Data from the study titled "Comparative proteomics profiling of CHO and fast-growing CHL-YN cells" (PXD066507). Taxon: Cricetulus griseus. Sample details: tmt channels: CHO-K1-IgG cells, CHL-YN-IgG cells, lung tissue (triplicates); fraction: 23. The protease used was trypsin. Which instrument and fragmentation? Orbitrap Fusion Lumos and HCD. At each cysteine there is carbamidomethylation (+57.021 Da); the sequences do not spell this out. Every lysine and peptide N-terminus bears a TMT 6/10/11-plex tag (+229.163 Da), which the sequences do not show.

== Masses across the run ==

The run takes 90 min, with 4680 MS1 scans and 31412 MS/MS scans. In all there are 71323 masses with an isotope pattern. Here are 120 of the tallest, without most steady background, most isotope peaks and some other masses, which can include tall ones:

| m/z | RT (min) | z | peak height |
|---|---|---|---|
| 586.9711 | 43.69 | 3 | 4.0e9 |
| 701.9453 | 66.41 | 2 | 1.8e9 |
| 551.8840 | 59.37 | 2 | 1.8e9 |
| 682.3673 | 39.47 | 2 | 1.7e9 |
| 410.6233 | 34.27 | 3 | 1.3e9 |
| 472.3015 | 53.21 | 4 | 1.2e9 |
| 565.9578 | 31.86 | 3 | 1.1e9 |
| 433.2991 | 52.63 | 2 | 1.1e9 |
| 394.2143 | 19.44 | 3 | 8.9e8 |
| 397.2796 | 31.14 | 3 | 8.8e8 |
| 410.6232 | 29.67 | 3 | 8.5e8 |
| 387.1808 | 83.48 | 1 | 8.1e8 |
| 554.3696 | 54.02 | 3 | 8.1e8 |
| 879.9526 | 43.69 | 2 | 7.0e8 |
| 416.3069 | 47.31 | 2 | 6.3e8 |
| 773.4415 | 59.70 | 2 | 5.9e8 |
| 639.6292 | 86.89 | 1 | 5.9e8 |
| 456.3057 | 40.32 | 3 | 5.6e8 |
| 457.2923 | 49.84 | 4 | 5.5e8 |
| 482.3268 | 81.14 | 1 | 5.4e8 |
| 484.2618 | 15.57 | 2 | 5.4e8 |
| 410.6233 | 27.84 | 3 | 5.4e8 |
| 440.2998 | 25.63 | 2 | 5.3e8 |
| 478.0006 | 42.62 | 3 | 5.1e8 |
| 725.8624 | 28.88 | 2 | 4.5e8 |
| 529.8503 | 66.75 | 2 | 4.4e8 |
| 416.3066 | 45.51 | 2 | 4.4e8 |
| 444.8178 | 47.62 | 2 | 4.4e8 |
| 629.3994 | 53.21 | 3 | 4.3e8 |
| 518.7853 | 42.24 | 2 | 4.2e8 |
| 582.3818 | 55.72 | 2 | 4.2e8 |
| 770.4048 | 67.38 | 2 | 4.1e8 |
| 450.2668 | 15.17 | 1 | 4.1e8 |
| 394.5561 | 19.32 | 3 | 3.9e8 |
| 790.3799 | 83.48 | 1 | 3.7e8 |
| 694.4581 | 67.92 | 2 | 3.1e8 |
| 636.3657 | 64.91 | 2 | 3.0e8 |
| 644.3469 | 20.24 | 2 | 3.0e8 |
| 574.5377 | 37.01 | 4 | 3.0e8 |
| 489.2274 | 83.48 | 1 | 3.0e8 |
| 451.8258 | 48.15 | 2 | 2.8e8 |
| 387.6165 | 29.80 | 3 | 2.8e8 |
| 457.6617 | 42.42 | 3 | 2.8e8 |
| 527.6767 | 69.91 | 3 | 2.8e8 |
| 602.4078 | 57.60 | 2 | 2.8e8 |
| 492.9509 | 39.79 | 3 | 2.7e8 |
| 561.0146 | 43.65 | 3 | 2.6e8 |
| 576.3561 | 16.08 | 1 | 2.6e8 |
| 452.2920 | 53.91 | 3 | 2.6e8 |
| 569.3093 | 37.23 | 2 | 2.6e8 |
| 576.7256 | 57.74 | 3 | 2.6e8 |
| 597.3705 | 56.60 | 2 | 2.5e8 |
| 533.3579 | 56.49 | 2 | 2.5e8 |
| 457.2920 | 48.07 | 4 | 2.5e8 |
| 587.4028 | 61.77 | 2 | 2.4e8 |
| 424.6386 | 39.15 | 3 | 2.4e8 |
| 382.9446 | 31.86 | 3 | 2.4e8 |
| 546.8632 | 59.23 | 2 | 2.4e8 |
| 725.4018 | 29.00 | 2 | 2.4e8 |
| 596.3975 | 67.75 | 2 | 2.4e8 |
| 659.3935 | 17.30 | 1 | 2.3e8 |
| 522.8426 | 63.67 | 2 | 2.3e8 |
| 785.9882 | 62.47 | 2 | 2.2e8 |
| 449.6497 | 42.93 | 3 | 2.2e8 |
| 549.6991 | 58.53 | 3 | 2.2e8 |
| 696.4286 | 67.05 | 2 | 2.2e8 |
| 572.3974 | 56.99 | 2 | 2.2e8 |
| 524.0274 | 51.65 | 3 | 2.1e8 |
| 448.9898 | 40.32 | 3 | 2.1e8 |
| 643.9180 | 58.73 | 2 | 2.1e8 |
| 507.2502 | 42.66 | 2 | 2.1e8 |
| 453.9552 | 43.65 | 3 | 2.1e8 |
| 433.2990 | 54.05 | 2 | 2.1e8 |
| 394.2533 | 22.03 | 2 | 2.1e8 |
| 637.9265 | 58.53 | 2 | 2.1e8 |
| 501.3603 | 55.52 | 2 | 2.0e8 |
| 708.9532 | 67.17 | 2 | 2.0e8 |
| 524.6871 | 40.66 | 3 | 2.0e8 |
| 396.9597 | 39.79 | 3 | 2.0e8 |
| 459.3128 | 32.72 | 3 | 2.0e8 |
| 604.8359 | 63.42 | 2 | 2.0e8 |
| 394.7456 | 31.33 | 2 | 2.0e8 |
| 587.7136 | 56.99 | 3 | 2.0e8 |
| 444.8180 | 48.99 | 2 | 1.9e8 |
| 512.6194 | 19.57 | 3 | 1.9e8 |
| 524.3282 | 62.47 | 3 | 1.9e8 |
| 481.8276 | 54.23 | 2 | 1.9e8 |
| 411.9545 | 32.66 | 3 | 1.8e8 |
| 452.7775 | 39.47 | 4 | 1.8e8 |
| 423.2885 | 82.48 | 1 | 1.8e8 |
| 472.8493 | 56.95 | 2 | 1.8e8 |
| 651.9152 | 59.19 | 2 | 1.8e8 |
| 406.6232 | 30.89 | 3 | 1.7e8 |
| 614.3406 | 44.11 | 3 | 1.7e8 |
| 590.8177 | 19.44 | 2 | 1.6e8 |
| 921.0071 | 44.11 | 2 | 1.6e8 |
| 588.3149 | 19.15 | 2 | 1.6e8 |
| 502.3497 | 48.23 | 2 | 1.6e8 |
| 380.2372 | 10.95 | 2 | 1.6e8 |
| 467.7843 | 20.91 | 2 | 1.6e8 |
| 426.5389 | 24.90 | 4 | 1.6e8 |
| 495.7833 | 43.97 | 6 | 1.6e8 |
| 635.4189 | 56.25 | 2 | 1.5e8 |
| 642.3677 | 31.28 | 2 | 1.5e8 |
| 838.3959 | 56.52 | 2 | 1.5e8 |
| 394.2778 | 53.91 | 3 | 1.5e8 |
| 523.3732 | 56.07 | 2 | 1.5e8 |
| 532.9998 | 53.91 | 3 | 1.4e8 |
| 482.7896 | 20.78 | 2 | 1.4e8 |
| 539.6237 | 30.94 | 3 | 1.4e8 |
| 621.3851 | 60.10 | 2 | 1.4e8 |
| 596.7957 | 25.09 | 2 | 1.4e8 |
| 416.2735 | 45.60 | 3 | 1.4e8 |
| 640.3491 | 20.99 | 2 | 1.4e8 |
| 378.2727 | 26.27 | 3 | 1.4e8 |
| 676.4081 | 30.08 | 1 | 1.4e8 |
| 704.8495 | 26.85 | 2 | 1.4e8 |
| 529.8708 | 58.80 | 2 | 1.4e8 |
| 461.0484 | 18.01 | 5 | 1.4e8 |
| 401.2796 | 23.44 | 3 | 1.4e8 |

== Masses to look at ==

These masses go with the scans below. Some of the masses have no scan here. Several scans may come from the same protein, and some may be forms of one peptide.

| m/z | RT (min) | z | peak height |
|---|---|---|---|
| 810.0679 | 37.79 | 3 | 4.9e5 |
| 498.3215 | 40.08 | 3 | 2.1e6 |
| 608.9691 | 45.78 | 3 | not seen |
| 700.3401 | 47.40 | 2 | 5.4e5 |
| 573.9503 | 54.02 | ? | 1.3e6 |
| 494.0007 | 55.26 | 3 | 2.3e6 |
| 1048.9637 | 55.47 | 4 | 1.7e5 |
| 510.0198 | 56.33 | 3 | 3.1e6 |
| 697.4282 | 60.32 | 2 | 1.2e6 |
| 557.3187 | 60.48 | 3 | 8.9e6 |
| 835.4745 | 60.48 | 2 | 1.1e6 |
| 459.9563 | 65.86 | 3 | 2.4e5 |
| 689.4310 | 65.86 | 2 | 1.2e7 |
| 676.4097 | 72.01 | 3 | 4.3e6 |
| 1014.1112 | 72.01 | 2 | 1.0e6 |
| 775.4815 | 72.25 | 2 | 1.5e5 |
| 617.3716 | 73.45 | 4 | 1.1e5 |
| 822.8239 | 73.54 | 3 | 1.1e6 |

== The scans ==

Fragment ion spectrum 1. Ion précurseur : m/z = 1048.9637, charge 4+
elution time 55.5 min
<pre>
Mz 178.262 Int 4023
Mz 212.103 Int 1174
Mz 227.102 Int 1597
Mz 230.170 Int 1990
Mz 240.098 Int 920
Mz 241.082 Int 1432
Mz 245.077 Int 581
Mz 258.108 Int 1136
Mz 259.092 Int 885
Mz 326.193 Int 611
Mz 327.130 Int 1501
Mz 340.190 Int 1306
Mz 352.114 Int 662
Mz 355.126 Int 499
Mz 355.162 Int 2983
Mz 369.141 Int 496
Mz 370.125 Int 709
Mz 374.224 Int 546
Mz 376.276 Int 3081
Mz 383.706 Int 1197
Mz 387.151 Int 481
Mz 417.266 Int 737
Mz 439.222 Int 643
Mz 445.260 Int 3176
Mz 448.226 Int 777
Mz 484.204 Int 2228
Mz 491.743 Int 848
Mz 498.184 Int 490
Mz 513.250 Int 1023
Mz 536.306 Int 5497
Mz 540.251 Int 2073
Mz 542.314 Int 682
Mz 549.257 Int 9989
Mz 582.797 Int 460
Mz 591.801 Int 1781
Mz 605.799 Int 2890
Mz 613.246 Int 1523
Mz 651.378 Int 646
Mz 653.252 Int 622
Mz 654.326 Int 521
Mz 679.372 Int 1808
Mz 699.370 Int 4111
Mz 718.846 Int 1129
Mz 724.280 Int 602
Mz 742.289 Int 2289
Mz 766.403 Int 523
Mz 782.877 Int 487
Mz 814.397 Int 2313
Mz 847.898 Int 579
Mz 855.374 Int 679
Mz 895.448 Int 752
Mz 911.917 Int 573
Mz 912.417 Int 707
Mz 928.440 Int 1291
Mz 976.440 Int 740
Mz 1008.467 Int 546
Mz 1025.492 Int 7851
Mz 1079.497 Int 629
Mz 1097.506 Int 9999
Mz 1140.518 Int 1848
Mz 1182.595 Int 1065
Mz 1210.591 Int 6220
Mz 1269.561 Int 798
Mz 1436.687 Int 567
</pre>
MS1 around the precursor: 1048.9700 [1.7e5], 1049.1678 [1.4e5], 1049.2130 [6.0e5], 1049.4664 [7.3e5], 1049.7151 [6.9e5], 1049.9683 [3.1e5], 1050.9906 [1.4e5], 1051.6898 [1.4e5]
Possible sequences:
1. GSAPHSESDIPEQEEEILGSDDDEQEDPNDYCK: very strong
Identified fragments: b9 = 1097.506, b9 2+ = 549.257, y6 = 1025.492, b10 = 1210.591, y2 = 536.306, y3 = 699.370, b3 = 445.260, y1 = 376.276, internal PEQ = 355.162, b10 2+ = 605.799, y4 = 814.397, internal PEQEEE = 742.289, internal PEQE = 484.204, b9-H2O 2+ = 540.251, whole tag = 230.170, y7 = 1140.518, b5 = 679.372, internal PE = 227.102, internal PEQEE = 613.246, internal DPN = 327.130, internal EE-H2O = 241.082, b5 2+ = 340.190, y5 = 928.440, b6 2+ = 383.706, internal PN = 212.103, internal EQ = 258.108, b12 2+ = 718.846, a10 = 1182.595, y6 2+ = 513.250, internal EQ-H2O = 240.098, internal EE = 259.092, b8 2+ = 491.743, y8 = 1269.561, b7 2+ = 448.226, b7 = 895.448, b16 2+ = 976.440, a3 = 417.266, b15 2+ M+1 = 912.417, b4 = 542.314, a5 = 651.378, b7-H2O 2+ = 439.222, b9-H2O = 1079.497, internal PHSESD = 653.252, internal DE = 245.077, b15 2+ = 911.917, b12 = 1436.687, b2 = 374.224, y6-NH3 = 1008.467, b6 = 766.403, b11 2+ = 654.326, internal EQE-H2O = 369.141, b13 2+ = 782.877, internal EQE = 387.151

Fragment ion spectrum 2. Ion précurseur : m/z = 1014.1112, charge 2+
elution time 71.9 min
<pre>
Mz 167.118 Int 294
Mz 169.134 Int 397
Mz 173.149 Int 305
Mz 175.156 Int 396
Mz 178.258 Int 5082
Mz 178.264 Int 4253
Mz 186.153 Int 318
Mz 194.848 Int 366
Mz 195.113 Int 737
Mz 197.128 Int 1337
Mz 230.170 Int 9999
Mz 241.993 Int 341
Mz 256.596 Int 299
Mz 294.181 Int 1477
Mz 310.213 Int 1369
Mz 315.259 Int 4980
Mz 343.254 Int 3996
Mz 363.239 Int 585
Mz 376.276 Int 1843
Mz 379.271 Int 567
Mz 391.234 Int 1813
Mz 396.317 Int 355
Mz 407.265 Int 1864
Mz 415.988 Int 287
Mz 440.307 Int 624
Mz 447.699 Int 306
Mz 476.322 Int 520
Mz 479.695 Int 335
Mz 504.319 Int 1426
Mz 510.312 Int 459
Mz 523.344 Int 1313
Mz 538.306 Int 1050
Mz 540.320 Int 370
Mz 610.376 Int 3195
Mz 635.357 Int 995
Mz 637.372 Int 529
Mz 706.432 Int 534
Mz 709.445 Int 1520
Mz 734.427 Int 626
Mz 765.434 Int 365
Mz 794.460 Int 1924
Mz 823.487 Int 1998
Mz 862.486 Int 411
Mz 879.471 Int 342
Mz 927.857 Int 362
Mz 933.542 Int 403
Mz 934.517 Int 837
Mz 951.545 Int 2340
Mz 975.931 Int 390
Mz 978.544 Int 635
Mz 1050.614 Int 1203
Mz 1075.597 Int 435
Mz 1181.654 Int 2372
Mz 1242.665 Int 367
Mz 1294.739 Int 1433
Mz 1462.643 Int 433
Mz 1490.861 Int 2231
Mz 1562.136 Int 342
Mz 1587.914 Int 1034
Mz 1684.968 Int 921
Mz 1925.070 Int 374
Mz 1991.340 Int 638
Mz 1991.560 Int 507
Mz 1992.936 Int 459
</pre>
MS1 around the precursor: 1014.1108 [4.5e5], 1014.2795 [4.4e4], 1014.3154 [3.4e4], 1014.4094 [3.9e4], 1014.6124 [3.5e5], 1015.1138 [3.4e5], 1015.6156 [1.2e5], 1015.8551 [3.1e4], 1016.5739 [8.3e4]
Possible sequences:
1. IPPPVIMVQNVSFK: very strong
Identified fragments: whole tag = 230.170, a1 = 315.259, b1 = 343.254, y3 = 610.376, y8 = 1181.654, y6 = 951.545, y11 = 1490.861, y5 = 823.487, y12 2+ = 794.460, internal PPVI = 407.265, y1 = 376.276, internal PPPV = 391.234, y4 = 709.445, internal PPV = 294.181, y9 = 1294.739, internal PPPVI = 504.319, internal PVI = 310.213, internal PV = 197.128, y2 = 523.344, y7 = 1050.614, internal PPVIM = 538.306, y12 = 1587.914, internal PPPVIM = 635.357, y13 = 1684.968, y6-NH3 = 934.517, internal PP = 195.113, b2 = 440.307, internal PPVIMV = 637.372, y6-H2O = 933.542, internal PV-CO = 169.134, internal PVIMV = 540.320, internal PP-CO = 167.118

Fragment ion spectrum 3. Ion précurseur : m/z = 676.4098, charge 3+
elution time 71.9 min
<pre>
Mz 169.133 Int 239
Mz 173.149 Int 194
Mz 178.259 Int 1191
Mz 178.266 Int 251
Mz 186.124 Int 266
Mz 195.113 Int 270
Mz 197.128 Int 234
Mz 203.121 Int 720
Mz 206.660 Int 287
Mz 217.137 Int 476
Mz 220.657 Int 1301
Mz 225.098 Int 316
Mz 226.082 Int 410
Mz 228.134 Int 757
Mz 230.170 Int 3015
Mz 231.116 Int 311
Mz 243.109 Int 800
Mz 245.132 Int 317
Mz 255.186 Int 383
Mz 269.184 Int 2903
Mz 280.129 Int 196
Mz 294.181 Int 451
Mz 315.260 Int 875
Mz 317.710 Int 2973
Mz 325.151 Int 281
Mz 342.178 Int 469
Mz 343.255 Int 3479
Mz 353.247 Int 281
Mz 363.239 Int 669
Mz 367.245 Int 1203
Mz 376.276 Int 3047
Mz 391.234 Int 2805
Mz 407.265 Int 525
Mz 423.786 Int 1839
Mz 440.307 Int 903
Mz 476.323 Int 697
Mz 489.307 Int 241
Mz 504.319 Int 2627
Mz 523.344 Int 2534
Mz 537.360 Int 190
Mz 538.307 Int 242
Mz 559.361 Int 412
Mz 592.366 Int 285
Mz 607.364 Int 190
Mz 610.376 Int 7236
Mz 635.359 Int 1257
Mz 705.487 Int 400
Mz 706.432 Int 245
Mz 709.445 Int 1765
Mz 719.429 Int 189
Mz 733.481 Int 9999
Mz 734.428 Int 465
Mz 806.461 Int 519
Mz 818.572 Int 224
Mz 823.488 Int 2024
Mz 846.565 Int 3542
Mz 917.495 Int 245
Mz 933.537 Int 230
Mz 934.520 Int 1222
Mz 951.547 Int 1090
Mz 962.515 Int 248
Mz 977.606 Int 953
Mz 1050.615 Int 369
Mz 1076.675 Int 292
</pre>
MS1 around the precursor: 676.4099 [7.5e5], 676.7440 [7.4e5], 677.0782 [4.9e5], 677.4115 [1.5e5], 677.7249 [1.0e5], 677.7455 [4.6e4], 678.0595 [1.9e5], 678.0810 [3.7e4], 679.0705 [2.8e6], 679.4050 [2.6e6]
The same neutral mass as scan 2, in a different charge state and at about the same time. Recurring here: scan 2's b2, y1, y2, y3, y4, y5, y6 and y7.
Possible sequences:
1. IPPPVIMVQNVSFK: very strong
Identified fragments: b5 = 733.481, y3 = 610.376, b6 = 846.565, b1 = 343.255, y1 = 376.276, whole tag = 230.170, internal PPPV = 391.234, internal PPPVI = 504.319, y2 = 523.344, y5 = 823.488, y4 = 709.445, internal PPPVIM = 635.359, y6-NH3 = 934.520, y6 = 951.547, b7 = 977.606, b2 = 440.307, a1 = 315.260, internal QN = 243.109, internal VQ = 228.134, internal MV-CO = 203.121, internal PPVI = 407.265, y5-NH3 = 806.461, internal IM-CO = 217.137, internal VQN = 342.178, internal PPV = 294.181, a5 = 705.487, y7 = 1050.615, internal IM = 245.132, internal MV = 231.116, b8 = 1076.675, y3-H2O = 592.366, internal PP = 195.113, internal PPVIM = 538.307, internal PV-CO = 169.133, internal PV = 197.128, y6-H2O = 933.537, a6 = 818.572, b3 = 537.360

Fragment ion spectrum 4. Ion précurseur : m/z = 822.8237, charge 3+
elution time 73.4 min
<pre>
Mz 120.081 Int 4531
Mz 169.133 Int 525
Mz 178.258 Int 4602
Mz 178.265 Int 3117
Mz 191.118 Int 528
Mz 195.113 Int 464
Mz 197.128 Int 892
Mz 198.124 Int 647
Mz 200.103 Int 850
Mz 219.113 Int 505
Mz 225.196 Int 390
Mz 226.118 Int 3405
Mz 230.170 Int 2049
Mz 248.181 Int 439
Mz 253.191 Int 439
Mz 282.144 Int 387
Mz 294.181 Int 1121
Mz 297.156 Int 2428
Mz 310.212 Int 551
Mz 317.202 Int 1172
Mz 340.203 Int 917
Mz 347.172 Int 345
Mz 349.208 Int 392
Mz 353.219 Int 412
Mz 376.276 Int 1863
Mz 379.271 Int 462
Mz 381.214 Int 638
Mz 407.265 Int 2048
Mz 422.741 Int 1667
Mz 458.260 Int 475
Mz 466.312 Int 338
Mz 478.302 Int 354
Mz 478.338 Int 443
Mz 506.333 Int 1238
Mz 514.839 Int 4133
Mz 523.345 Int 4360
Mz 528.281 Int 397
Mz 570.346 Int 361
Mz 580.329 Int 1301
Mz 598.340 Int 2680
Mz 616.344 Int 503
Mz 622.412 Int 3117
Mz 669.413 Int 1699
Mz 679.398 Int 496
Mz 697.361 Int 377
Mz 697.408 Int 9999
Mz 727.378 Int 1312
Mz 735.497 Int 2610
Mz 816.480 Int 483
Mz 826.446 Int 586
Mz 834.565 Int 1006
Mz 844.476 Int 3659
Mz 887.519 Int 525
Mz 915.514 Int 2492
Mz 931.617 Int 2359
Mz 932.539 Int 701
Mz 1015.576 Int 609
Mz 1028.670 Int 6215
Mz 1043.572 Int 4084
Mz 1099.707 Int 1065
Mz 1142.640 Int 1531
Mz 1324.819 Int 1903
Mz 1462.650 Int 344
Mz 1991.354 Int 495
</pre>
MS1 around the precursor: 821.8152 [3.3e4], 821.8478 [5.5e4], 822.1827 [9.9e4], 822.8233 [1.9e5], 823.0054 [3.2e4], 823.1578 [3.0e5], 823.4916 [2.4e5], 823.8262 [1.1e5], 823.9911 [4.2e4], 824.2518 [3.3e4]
Possible sequences:
1. SPPSVFAQVPQAPPVLVFK: very strong
Identified fragments: b5 = 697.408, y7 = 1028.670, immonium F = 120.081, y2 = 523.345, y7 2+ = 514.839, b8 = 1043.572, b6 = 844.476, internal PQ = 226.118, y3 = 622.412, b4 = 598.340, y4 = 735.497, b7 = 915.514, internal PQA = 297.156, y6 = 931.617, whole tag = 230.170, internal PPVL = 407.265, y10 = 1324.819, y1 = 376.276, a5 = 669.413, b9 = 1142.640, b4-H2O = 580.329, internal PPVLV = 506.333, b1 = 317.202, internal PPV = 294.181, y8 = 1099.707, y5 = 834.565, internal VP = 197.128, internal AQ = 200.103, internal PQ-CO = 198.124, internal PPSV = 381.214, a8 = 1015.576, internal PVL = 310.212, internal FA-CO = 191.118, internal VP-CO = 169.133, a7 = 887.519, internal FA = 219.113, b5-H2O = 679.398, a6 = 816.480, internal PP = 195.113, internal PPSVF = 528.281, internal PPS = 282.144, a4 = 570.346, internal FAQ = 347.172, y6 2+ = 466.312

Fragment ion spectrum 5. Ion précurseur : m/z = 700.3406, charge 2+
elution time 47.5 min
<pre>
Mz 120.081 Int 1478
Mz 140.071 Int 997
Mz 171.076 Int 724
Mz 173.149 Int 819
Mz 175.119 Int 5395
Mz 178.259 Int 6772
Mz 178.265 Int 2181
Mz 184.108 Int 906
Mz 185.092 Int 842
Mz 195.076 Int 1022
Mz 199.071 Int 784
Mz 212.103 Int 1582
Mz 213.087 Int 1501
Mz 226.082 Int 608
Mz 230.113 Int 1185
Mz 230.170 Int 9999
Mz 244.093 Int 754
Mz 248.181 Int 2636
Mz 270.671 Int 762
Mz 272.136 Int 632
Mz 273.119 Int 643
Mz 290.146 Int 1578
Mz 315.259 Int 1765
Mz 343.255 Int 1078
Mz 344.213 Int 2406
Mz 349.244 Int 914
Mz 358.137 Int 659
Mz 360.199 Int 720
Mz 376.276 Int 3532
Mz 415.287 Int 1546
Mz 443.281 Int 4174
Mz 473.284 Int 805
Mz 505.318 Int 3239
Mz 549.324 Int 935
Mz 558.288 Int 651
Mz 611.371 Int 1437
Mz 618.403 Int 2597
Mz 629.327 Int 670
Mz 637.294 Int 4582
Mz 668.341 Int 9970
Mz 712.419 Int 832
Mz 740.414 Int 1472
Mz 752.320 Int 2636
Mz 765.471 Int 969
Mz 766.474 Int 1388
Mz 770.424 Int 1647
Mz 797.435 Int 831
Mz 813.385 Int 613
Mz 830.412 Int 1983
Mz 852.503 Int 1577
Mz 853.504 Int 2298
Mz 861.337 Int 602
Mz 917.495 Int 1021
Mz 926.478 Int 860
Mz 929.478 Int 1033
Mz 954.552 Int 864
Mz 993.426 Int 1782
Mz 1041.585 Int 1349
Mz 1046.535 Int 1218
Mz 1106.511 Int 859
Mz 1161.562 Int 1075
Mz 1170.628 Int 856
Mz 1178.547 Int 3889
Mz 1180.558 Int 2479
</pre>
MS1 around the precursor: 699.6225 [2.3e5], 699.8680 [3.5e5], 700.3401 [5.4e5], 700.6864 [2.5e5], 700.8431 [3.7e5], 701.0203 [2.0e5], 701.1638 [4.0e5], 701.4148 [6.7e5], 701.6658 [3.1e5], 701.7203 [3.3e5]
Possible sequences:
1. LGM[+15.9949]TDAFEDR: very strong
Identified fragments: whole tag = 230.170, prec-CH4SO 2+ = 668.341, y1 = 175.119, y5 = 637.294, y6 = 752.320, y9-CH4SO = 993.426, a1 = 315.259, b6-CH4SO = 770.424, y2 = 290.146, immonium F = 120.081, b8-CH4SO = 1046.535, b1 = 343.255, b9-CH4SO = 1161.562, b7-CH4SO = 917.495, y2-NH3 = 273.119, y2-H2O = 272.136

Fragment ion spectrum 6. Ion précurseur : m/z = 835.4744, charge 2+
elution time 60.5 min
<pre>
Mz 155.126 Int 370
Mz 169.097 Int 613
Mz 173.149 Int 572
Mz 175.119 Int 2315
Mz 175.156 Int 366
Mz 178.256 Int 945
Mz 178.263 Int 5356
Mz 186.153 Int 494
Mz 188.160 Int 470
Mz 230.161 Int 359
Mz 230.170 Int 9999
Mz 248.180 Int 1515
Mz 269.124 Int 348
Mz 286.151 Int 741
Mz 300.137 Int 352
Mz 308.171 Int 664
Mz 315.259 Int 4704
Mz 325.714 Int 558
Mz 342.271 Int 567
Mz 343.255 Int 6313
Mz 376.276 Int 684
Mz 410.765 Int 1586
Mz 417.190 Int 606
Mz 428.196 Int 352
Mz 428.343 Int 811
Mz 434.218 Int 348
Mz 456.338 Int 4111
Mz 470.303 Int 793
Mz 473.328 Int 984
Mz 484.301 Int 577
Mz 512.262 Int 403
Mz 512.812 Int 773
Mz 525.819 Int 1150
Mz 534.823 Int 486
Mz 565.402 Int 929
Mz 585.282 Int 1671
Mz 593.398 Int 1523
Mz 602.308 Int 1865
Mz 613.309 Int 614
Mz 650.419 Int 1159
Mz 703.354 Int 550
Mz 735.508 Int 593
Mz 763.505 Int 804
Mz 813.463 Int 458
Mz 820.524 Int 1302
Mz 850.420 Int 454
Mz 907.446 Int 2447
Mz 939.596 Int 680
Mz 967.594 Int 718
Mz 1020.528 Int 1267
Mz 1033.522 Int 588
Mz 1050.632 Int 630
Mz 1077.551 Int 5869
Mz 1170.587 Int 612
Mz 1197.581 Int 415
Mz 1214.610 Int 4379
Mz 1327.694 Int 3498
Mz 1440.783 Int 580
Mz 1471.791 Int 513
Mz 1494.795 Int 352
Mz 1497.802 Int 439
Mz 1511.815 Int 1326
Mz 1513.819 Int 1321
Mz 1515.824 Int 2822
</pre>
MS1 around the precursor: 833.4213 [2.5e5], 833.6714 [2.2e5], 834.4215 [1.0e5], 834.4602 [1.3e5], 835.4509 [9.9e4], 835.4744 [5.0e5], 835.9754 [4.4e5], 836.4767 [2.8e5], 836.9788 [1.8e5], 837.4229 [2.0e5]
Possible sequences:
1. ILHGLGFTPAMQR: very strong
Identified fragments: whole tag = 230.170, b1 = 343.255, y10 = 1077.551, a1 = 315.259, y11 = 1214.610, b2 = 456.338, y12 = 1327.694, y8 = 907.446, y1 = 175.119, y5 = 602.308, y5-NH3 = 585.282, b6 2+ = 410.765, b3 = 593.398, b6 = 820.524, y9 = 1020.528, b4 = 650.419, b8-H2O 2+ = 525.819, a3 = 565.402, a2 = 428.343, b5 = 763.505, y2-NH3 = 286.151, b7 = 967.594, a7 = 939.596, internal LHG = 308.171, b8-H2O = 1050.632, internal PA = 169.097, y3-NH3 = 417.190, a5 = 735.508, b7 2+ = 484.301, y6 = 703.354, b8 2+ = 534.823, y7 = 850.420, y11-NH3 = 1197.581, internal PAMQ = 428.196, internal PAM = 300.137, y3 = 434.218

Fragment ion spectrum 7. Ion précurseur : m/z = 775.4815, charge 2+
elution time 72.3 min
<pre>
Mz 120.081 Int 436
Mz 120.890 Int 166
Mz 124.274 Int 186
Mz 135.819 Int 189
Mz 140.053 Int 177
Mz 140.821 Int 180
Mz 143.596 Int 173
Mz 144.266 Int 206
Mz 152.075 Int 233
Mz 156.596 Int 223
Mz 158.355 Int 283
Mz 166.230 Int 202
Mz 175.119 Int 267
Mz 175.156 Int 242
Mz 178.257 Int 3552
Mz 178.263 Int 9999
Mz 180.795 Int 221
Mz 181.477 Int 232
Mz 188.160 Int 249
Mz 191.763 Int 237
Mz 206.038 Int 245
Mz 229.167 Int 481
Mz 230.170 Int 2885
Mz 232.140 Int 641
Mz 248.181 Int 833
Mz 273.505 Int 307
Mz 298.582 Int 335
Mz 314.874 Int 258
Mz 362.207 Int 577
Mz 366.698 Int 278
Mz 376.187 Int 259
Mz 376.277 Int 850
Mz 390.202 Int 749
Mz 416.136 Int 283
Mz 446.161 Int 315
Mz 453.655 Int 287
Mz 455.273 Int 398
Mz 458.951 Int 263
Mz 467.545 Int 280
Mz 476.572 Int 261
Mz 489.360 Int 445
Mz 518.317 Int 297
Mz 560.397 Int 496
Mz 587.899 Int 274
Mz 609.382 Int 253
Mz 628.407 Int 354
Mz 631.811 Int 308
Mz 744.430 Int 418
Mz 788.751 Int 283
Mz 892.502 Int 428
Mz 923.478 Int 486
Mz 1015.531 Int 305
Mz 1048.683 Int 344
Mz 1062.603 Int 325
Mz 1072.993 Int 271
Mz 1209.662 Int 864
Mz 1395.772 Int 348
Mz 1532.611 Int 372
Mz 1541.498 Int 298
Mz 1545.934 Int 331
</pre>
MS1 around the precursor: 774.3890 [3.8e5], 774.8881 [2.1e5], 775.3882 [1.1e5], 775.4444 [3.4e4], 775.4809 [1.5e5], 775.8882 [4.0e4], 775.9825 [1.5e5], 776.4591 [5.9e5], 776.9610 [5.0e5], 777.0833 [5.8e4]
Possible sequences:
1. CILQFVAIK: strong
Identified fragments: whole tag = 230.170, y1 = 376.277, b1 = 390.202, a1 = 362.207, y3 = 560.397, y2 = 489.360, immonium F = 120.081, b4 = 744.430

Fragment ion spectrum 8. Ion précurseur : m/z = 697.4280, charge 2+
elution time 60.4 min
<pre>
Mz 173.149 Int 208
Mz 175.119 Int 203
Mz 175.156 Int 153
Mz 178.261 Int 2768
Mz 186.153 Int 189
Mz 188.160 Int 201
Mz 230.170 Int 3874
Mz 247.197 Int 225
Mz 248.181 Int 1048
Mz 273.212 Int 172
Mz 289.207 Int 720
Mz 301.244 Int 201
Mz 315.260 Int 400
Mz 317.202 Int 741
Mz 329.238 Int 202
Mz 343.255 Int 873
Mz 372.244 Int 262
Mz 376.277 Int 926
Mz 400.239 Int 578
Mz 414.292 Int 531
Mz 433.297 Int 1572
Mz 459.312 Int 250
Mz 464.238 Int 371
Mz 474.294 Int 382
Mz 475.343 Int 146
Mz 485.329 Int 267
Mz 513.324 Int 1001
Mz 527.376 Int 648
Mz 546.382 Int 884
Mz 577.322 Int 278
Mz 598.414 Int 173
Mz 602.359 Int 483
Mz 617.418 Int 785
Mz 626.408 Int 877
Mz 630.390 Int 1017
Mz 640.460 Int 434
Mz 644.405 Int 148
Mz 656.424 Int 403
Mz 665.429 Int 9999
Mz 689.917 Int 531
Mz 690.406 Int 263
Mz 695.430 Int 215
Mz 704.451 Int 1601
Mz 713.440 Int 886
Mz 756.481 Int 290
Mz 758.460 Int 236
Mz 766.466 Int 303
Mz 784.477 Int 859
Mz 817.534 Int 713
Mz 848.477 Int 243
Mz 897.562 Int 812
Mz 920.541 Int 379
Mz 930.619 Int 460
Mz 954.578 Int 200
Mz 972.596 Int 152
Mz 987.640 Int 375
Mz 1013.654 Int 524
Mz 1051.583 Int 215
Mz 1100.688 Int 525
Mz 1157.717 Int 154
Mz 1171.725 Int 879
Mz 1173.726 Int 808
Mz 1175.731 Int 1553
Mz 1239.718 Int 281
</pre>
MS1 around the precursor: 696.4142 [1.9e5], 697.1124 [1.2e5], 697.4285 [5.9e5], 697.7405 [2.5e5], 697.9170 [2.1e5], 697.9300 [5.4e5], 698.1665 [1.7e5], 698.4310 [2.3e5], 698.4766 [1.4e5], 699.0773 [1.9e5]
Possible sequences:
1. SM[+15.9949]LLSAIGK: very strong
Identified fragments: prec-CH4SO 2+ = 665.429, whole tag = 230.170, y5 = 704.451, y2 = 433.297, b3-CH4SO = 513.324, y1 = 376.277, b5-CH4SO = 713.440, y3 = 546.382, b4-CH4SO = 626.408, b6-CH4SO = 784.477, b7-CH4SO = 897.562, y4 = 617.418, b1 = 317.202, a1 = 289.207, y6 = 817.534, b2-CH4SO = 400.239, y8-CH4SO = 1013.654, y7 = 930.619, b2 = 464.238, b3 = 577.322, b4 = 690.406, b6 = 848.477, b8-CH4SO = 954.578

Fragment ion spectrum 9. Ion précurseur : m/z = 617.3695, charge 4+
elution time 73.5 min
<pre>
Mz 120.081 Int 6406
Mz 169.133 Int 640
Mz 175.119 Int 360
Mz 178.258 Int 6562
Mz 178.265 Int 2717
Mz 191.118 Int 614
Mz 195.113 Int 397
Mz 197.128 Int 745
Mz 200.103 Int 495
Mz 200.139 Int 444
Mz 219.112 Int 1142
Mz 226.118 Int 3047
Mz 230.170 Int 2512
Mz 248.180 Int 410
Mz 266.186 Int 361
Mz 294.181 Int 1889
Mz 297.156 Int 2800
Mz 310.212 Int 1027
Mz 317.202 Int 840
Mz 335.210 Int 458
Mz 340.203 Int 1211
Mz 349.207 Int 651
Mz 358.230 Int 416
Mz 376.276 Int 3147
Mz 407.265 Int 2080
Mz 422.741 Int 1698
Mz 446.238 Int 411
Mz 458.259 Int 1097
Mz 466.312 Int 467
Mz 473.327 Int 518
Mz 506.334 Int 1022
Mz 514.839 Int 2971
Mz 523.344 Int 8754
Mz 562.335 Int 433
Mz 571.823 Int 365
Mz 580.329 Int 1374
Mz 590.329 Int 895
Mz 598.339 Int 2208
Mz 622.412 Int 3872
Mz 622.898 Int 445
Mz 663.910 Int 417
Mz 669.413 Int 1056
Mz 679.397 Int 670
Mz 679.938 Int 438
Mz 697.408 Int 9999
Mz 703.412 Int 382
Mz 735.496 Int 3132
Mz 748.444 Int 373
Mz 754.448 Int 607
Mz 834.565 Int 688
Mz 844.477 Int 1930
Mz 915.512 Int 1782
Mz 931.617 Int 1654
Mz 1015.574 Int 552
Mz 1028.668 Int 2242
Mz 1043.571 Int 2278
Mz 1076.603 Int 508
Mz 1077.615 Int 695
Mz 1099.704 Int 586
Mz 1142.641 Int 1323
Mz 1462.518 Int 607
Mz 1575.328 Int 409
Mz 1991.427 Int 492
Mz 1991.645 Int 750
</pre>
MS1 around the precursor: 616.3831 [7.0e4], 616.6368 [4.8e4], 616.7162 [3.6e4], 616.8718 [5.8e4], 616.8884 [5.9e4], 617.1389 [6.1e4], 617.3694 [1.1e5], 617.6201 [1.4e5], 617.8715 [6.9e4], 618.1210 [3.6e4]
The same neutral mass as scan 4, in a different charge state and at about the same time. Recurring here: scan 4's y3, y4, y5, y6, y6 2+, y7, y7 2+ and y8.
Possible sequences:
1. SPPSVFAQVPQAPPVLVFK: very strong
Identified fragments: b5 = 697.408, y2 = 523.344, immonium F = 120.081, y3 = 622.412, y1 = 376.276, y4 = 735.496, internal PQ = 226.118, y7 2+ = 514.839, internal PQA = 297.156, whole tag = 230.170, b8 = 1043.571, y7 = 1028.668, b4 = 598.339, internal PPVL = 407.265, b6 = 844.477, internal PPV = 294.181, b7 = 915.512, y6 = 931.617, b4-H2O = 580.329, b9 = 1142.641, internal FA = 219.112, a5 = 669.413, internal PVL = 310.212, internal PPVLV = 506.334, internal PQAPPV = 590.329, b1 = 317.202, internal VP = 197.128, y5 = 834.565, b5-H2O = 679.397, internal VP-CO = 169.133, internal FA-CO = 191.118, y8 = 1099.704, a8 = 1015.574, internal AQ = 200.103, y6 2+ = 466.312, internal VFAQ = 446.238, internal PP = 195.113

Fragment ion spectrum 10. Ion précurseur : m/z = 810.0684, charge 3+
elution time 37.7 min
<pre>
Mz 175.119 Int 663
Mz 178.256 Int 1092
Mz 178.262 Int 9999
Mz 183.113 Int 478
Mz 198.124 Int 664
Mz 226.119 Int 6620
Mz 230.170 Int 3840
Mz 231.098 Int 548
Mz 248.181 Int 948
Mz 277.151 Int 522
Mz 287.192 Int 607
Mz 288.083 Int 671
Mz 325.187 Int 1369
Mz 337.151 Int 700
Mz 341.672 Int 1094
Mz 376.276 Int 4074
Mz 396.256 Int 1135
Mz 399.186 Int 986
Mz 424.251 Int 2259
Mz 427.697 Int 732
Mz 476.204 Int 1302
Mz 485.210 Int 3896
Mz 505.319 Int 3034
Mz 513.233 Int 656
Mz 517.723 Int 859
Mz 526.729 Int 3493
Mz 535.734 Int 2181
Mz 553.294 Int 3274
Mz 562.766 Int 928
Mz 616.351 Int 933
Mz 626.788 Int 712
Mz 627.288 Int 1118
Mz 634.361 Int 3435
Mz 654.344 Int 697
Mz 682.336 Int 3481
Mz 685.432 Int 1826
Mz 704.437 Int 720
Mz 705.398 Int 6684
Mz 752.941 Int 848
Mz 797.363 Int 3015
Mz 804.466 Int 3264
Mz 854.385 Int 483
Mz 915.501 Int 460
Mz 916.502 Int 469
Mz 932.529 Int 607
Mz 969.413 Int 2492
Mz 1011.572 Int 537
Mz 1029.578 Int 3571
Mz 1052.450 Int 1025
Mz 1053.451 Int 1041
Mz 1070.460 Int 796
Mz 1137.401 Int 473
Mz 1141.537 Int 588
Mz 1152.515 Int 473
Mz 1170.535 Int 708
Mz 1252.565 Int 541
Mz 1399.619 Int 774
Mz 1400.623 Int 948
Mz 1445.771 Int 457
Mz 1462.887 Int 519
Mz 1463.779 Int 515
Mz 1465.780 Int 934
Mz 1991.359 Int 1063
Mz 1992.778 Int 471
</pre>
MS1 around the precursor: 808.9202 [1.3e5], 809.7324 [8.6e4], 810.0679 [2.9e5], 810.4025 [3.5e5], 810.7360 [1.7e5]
Possible sequences:
1. GHEEN[+0.9840]GDTVTEPQVAEEK: very strong
Identified fragments: y4 = 705.398, internal PQ = 226.119, y1 = 376.276, b7 2+ = 485.210, whole tag = 230.170, y7 = 1029.578, b8-H2O 2+ = 526.729, b4 = 682.336, y3 = 634.361, b3 = 553.294, y5 = 804.466, y2 = 505.319, b5 = 797.363, b7 = 969.413, b2 = 424.251, b8 2+ = 535.734, internal PQV = 325.187, b7-H2O 2+ = 476.204, a2 = 396.256, b4 2+ = 341.672, b8-H2O M+1 = 1053.451, b8-H2O = 1052.450, b5 2+ = 399.186, b11 M+1 = 1400.623, y3-H2O = 616.351, b8 = 1070.460, b11 = 1399.619, b6 2+ = 427.697, b10-H2O 2+ = 626.788, a4 = 654.344, internal N[+0.9840]GD = 288.083, internal PQ-CO = 198.124, b1 = 287.192, y6 = 932.529, internal TE = 231.098, b10-H2O = 1252.565, y7-H2O = 1011.572, b3 2+ = 277.151, b6 = 854.385, y6-NH3 M+1 = 916.502, y6-NH3 = 915.501

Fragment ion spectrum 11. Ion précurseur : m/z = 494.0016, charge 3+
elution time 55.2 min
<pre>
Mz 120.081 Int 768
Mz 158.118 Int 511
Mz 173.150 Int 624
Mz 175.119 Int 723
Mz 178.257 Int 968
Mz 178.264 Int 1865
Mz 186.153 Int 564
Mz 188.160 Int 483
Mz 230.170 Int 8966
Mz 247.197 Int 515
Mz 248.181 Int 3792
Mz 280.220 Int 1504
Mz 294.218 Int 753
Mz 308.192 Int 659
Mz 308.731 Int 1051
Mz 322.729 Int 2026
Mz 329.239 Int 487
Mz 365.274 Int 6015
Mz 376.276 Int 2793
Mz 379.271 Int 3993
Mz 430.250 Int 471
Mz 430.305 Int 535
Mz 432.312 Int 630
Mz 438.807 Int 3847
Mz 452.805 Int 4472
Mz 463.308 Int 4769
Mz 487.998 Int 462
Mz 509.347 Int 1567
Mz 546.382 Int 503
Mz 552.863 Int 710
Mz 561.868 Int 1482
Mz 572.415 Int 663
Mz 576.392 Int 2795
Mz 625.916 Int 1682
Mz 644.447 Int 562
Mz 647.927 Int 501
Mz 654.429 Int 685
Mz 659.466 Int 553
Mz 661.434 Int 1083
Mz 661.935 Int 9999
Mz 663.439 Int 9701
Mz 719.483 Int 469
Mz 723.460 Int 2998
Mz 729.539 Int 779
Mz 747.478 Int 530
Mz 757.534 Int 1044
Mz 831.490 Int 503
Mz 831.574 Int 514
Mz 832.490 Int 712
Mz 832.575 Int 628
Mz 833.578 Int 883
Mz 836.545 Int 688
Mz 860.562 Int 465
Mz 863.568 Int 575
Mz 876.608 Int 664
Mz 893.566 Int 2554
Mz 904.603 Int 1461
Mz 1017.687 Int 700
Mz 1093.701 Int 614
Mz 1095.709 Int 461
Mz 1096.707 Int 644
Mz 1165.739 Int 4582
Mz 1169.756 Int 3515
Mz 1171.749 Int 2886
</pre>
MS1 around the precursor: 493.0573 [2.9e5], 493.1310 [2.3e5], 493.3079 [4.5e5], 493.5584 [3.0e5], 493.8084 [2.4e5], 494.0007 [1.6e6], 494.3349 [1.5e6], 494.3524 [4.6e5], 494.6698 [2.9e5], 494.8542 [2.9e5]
Possible sequences:
1. KGLFLSK: very strong
Identified fragments: whole tag = 230.170, y2 = 463.308, b4 2+ = 452.805, b3 2+ = 379.271, y4 = 723.460, y3 = 576.392, y1 = 376.276, y6 = 893.566, b2 2+ = 322.729, b5 2+ = 509.347, b4 = 904.603, b3 = 757.534, a3 = 729.539, immonium F = 120.081, b1 2+ = 294.218, b6 2+ = 552.863, b5 = 1017.687, y5 = 836.545, a4 = 876.608, b2 = 644.447, prec-H2O 3+ = 487.998

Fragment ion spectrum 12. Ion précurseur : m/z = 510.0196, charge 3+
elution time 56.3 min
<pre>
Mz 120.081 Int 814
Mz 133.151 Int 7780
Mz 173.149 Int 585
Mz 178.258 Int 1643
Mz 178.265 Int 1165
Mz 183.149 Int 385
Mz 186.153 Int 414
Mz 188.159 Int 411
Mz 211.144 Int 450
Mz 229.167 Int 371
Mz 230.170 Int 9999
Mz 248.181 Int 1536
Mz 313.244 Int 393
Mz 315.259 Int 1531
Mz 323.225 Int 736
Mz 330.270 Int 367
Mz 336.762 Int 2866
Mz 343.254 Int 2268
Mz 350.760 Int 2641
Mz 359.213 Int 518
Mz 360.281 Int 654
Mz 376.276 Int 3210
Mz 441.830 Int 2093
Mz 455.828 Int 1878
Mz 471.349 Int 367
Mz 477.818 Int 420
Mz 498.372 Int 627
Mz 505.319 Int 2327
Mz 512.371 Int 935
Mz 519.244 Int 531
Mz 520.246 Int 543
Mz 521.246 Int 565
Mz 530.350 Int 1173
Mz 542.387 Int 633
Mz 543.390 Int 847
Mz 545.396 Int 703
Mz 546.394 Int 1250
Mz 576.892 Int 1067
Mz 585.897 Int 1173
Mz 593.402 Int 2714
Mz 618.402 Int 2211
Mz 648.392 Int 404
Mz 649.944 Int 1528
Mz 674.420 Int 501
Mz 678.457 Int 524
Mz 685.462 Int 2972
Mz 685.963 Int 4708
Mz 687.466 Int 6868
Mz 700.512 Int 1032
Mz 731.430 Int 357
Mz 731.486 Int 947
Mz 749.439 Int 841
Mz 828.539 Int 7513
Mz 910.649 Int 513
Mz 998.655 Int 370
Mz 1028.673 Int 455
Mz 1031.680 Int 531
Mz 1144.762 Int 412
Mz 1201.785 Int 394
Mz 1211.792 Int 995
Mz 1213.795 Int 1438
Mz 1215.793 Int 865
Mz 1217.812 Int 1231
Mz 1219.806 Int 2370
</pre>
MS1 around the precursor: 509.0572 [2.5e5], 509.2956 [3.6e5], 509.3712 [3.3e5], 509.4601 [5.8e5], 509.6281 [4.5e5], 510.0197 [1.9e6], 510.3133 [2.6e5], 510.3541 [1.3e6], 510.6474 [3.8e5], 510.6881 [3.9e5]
Possible sequences:
1. LKPLLEK: very strong
Identified fragments: whole tag = 230.170, y5 = 828.539, y1 = 376.276, y6 2+ = 593.402, b2 2+ = 350.760, y2 = 505.319, b1 = 343.254, y3 = 618.402, b4 2+ = 455.828, a1 = 315.259, b6 2+ = 576.892, b2 = 700.512, y4 = 731.486, b5 2+ = 512.371, b4 = 910.649

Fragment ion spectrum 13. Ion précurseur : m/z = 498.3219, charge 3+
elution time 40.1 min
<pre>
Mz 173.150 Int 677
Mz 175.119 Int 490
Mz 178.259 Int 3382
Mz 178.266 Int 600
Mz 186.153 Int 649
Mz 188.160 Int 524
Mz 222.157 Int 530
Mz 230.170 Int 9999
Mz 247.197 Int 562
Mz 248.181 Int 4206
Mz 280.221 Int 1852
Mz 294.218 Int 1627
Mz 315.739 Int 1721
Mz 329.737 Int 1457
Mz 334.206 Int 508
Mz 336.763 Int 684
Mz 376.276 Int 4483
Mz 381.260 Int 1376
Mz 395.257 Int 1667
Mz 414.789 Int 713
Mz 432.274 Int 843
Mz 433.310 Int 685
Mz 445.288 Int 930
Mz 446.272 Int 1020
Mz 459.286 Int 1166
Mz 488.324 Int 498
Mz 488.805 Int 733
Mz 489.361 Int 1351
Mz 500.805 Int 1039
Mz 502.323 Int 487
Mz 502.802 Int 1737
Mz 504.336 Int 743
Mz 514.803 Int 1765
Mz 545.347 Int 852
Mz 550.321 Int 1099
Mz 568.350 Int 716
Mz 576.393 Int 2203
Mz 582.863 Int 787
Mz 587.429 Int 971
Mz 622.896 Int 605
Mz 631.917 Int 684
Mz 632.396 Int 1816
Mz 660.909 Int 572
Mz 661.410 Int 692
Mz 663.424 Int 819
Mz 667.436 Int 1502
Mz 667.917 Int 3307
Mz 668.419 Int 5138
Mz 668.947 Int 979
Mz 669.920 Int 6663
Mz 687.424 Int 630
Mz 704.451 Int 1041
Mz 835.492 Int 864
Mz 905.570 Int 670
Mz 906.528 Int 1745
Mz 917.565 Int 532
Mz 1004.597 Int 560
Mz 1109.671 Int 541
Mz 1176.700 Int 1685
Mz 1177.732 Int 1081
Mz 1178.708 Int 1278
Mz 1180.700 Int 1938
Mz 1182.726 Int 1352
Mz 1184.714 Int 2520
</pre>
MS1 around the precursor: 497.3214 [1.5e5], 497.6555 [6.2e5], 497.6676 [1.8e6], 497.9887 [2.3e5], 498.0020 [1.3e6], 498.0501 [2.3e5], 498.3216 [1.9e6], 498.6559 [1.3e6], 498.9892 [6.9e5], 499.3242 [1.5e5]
Possible sequences:
1. KAMQSLK: very strong
Identified fragments: whole tag = 230.170, y1 = 376.276, y3 = 576.393, y6 = 906.528, b5 2+ = 502.802, b3 2+ = 395.257, b1 2+ = 294.218, b2 2+ = 329.737, y2 = 489.361, b4 2+ = 459.286, y4 = 704.451, b1 = 587.429, y5 = 835.492, y4-NH3 = 687.424, b5 = 1004.597, b4 = 917.565

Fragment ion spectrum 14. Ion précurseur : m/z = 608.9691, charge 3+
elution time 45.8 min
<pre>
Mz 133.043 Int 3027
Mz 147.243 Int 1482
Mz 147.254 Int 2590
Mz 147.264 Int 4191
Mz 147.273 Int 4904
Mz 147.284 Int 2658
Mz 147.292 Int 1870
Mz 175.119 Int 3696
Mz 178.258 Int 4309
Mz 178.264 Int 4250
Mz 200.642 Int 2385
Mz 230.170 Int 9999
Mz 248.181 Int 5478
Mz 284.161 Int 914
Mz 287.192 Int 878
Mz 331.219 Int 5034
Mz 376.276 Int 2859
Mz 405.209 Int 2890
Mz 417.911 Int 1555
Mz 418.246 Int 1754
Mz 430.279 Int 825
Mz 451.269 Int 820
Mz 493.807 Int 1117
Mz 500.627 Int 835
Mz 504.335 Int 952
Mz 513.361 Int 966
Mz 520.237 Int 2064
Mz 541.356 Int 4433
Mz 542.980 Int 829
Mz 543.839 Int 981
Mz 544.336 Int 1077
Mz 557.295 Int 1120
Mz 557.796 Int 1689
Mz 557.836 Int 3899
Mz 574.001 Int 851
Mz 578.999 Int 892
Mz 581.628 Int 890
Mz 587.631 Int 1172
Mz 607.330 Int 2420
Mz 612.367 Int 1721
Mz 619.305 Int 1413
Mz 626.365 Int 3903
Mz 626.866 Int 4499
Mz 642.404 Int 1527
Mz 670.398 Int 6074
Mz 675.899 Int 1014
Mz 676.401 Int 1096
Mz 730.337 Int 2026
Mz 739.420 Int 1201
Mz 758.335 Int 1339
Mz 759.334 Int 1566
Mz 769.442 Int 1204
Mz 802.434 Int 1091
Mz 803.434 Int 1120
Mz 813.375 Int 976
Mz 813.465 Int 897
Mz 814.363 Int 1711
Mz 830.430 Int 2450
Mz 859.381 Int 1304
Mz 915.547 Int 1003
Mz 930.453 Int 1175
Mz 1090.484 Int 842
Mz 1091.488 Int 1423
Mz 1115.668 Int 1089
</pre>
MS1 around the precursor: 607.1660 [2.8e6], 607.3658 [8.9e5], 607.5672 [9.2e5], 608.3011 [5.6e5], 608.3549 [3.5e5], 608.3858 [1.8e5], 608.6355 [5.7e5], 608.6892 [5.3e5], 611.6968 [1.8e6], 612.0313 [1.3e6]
Possible sequences:
1. TPLECVM[+15.9949]EVDTER at M+1: strong
Identified fragments: whole tag = 230.170, b4 = 670.398, b1 = 331.219, b3 = 541.356, y1 = 175.119, immonium C(cam) = 133.043, y3 = 405.209, b5 = 830.430, y4 = 520.237, y6-H2O = 730.337, a4 = 642.404, y9-CH4SO M+1 = 1091.488, y5 = 619.305, y8-CH4SO = 930.453, a5 M+1 = 803.434, a5 = 802.434, a3 = 513.361, y9-CH4SO = 1090.484

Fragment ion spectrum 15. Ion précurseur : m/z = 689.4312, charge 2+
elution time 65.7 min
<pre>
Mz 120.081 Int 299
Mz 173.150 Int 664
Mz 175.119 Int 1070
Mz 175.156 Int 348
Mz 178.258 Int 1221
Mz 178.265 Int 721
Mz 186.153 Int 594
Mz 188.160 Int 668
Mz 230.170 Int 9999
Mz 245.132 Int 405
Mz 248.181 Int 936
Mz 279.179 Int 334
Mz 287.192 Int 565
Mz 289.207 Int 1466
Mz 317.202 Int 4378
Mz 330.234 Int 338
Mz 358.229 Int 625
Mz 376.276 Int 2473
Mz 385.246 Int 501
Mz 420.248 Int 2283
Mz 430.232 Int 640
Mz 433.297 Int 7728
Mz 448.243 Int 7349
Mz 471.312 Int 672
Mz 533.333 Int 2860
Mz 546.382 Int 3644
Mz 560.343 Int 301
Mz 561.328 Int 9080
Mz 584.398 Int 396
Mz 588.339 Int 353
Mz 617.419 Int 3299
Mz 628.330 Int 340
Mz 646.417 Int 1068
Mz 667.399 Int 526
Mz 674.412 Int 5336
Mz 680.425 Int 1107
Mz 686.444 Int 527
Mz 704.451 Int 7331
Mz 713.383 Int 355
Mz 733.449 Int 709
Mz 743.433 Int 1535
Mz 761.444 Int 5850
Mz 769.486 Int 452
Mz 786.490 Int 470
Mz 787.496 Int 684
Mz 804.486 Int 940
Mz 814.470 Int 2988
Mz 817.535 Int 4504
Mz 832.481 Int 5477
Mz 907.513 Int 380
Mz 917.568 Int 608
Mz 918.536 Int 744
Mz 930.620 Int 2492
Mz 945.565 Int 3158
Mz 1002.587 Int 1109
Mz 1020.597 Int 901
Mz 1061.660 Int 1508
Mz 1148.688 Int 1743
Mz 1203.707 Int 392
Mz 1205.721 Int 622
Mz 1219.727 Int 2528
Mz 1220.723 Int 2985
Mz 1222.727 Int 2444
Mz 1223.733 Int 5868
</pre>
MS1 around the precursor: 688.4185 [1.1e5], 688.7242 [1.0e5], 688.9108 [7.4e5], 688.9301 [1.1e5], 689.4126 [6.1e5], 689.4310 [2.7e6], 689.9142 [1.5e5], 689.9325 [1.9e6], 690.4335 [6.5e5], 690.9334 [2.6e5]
Compared with scan 8, the neutral mass is about 15.99 Da lighter. Recurring here: that scan's b1, y1, y2, y3, y4, y5, y6 and y7. Shifted by that mass: scan 8's b2 to 448.243, b3 to 561.328, b4 to 674.412, b6 to 832.481.
Possible sequences:
1. SMLLSAIGK: very strong
Identified fragments: whole tag = 230.170, b3 = 561.328, y2 = 433.297, b2 = 448.243, y5 = 704.451, b5 = 761.444, b6 = 832.481, b4 = 674.412, y6 = 817.535, b1 = 317.202, y3 = 546.382, y4 = 617.419, b7 = 945.565, b6-H2O = 814.470, a3 = 533.333, y7 = 930.620, y1 = 376.276, a2 = 420.248, b5-H2O = 743.433, y8 = 1061.660, a1 = 289.207, b8 = 1002.587, prec-H2O 2+ = 680.425, a4 = 646.417, a6 = 804.486, a5 = 733.449, b2-H2O = 430.232, a7 = 917.568, y5-H2O = 686.444, internal LLSA = 385.246, internal ML = 245.132

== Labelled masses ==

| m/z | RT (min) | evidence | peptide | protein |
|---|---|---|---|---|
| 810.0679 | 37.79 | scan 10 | GHEEN[+0.9840]GDTVTEPQVAEEK | ATP-binding cassette sub-family F member 2 (A0A8C2LNA2) |
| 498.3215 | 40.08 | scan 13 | KAMQSLK | Rps10 |
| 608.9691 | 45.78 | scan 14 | TPLECVM[+15.9949]EVDTER at M+1 | ATP-binding cassette sub-family F member 2 (A0A8C2LNA2) |
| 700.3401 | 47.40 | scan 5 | LGM[+15.9949]TDAFEDR | Serpin B6 (A0A8C2M7B0) |
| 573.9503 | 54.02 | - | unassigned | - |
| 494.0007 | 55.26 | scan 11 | KGLFLSK | Serpin B6 (A0A8C2M7B0) |
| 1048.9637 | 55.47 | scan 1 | GSAPHSESDIPEQEEEILGSDDDEQEDPNDYCK | Srpk1 |
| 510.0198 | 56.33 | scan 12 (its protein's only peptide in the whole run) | LKPLLEK | Pou2f1 (rests on one peptide) |
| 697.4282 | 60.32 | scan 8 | SM[+15.9949]LLSAIGK | ATP-binding cassette sub-family F member 2 (A0A8C2LNA2) |
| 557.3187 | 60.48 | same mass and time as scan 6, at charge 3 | ILHGLGFTPAMQR | ATP-binding cassette sub-family F member 2 (A0A8C2LNA2) |
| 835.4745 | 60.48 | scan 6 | ILHGLGFTPAMQR | ATP-binding cassette sub-family F member 2 (A0A8C2LNA2) |
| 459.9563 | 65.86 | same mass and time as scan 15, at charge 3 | SMLLSAIGK | ATP-binding cassette sub-family F member 2 (A0A8C2LNA2) |
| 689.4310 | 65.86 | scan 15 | SMLLSAIGK | ATP-binding cassette sub-family F member 2 (A0A8C2LNA2) |
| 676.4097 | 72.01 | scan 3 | IPPPVIMVQNVSFK | ATP-binding cassette sub-family F member 2 (A0A8C2LNA2) |
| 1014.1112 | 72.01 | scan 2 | IPPPVIMVQNVSFK | ATP-binding cassette sub-family F member 2 (A0A8C2LNA2) |
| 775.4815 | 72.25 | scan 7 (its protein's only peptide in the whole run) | CILQFVAIK | Nudt9 (rests on one peptide) |
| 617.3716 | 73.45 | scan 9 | SPPSVFAQVPQAPPVLVFK | Got1 |
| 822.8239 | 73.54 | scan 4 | SPPSVFAQVPQAPPVLVFK | Got1 |

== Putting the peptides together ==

- Scans 2, 3, 6, 8, 10, 14 and 15: 5 peptides of ATP-binding cassette sub-family F member 2 (A0A8C2LNA2). These scans cover residues 26-43, 132-140, 164-176, 218-230 and 398-411 of its 630 residues.
- Scans 5 and 11: 2 peptides of Serpin B6 (LOC100760352, A0A8C2M7B0). These scans cover residues 312-321 and 331-337 of its 399 residues.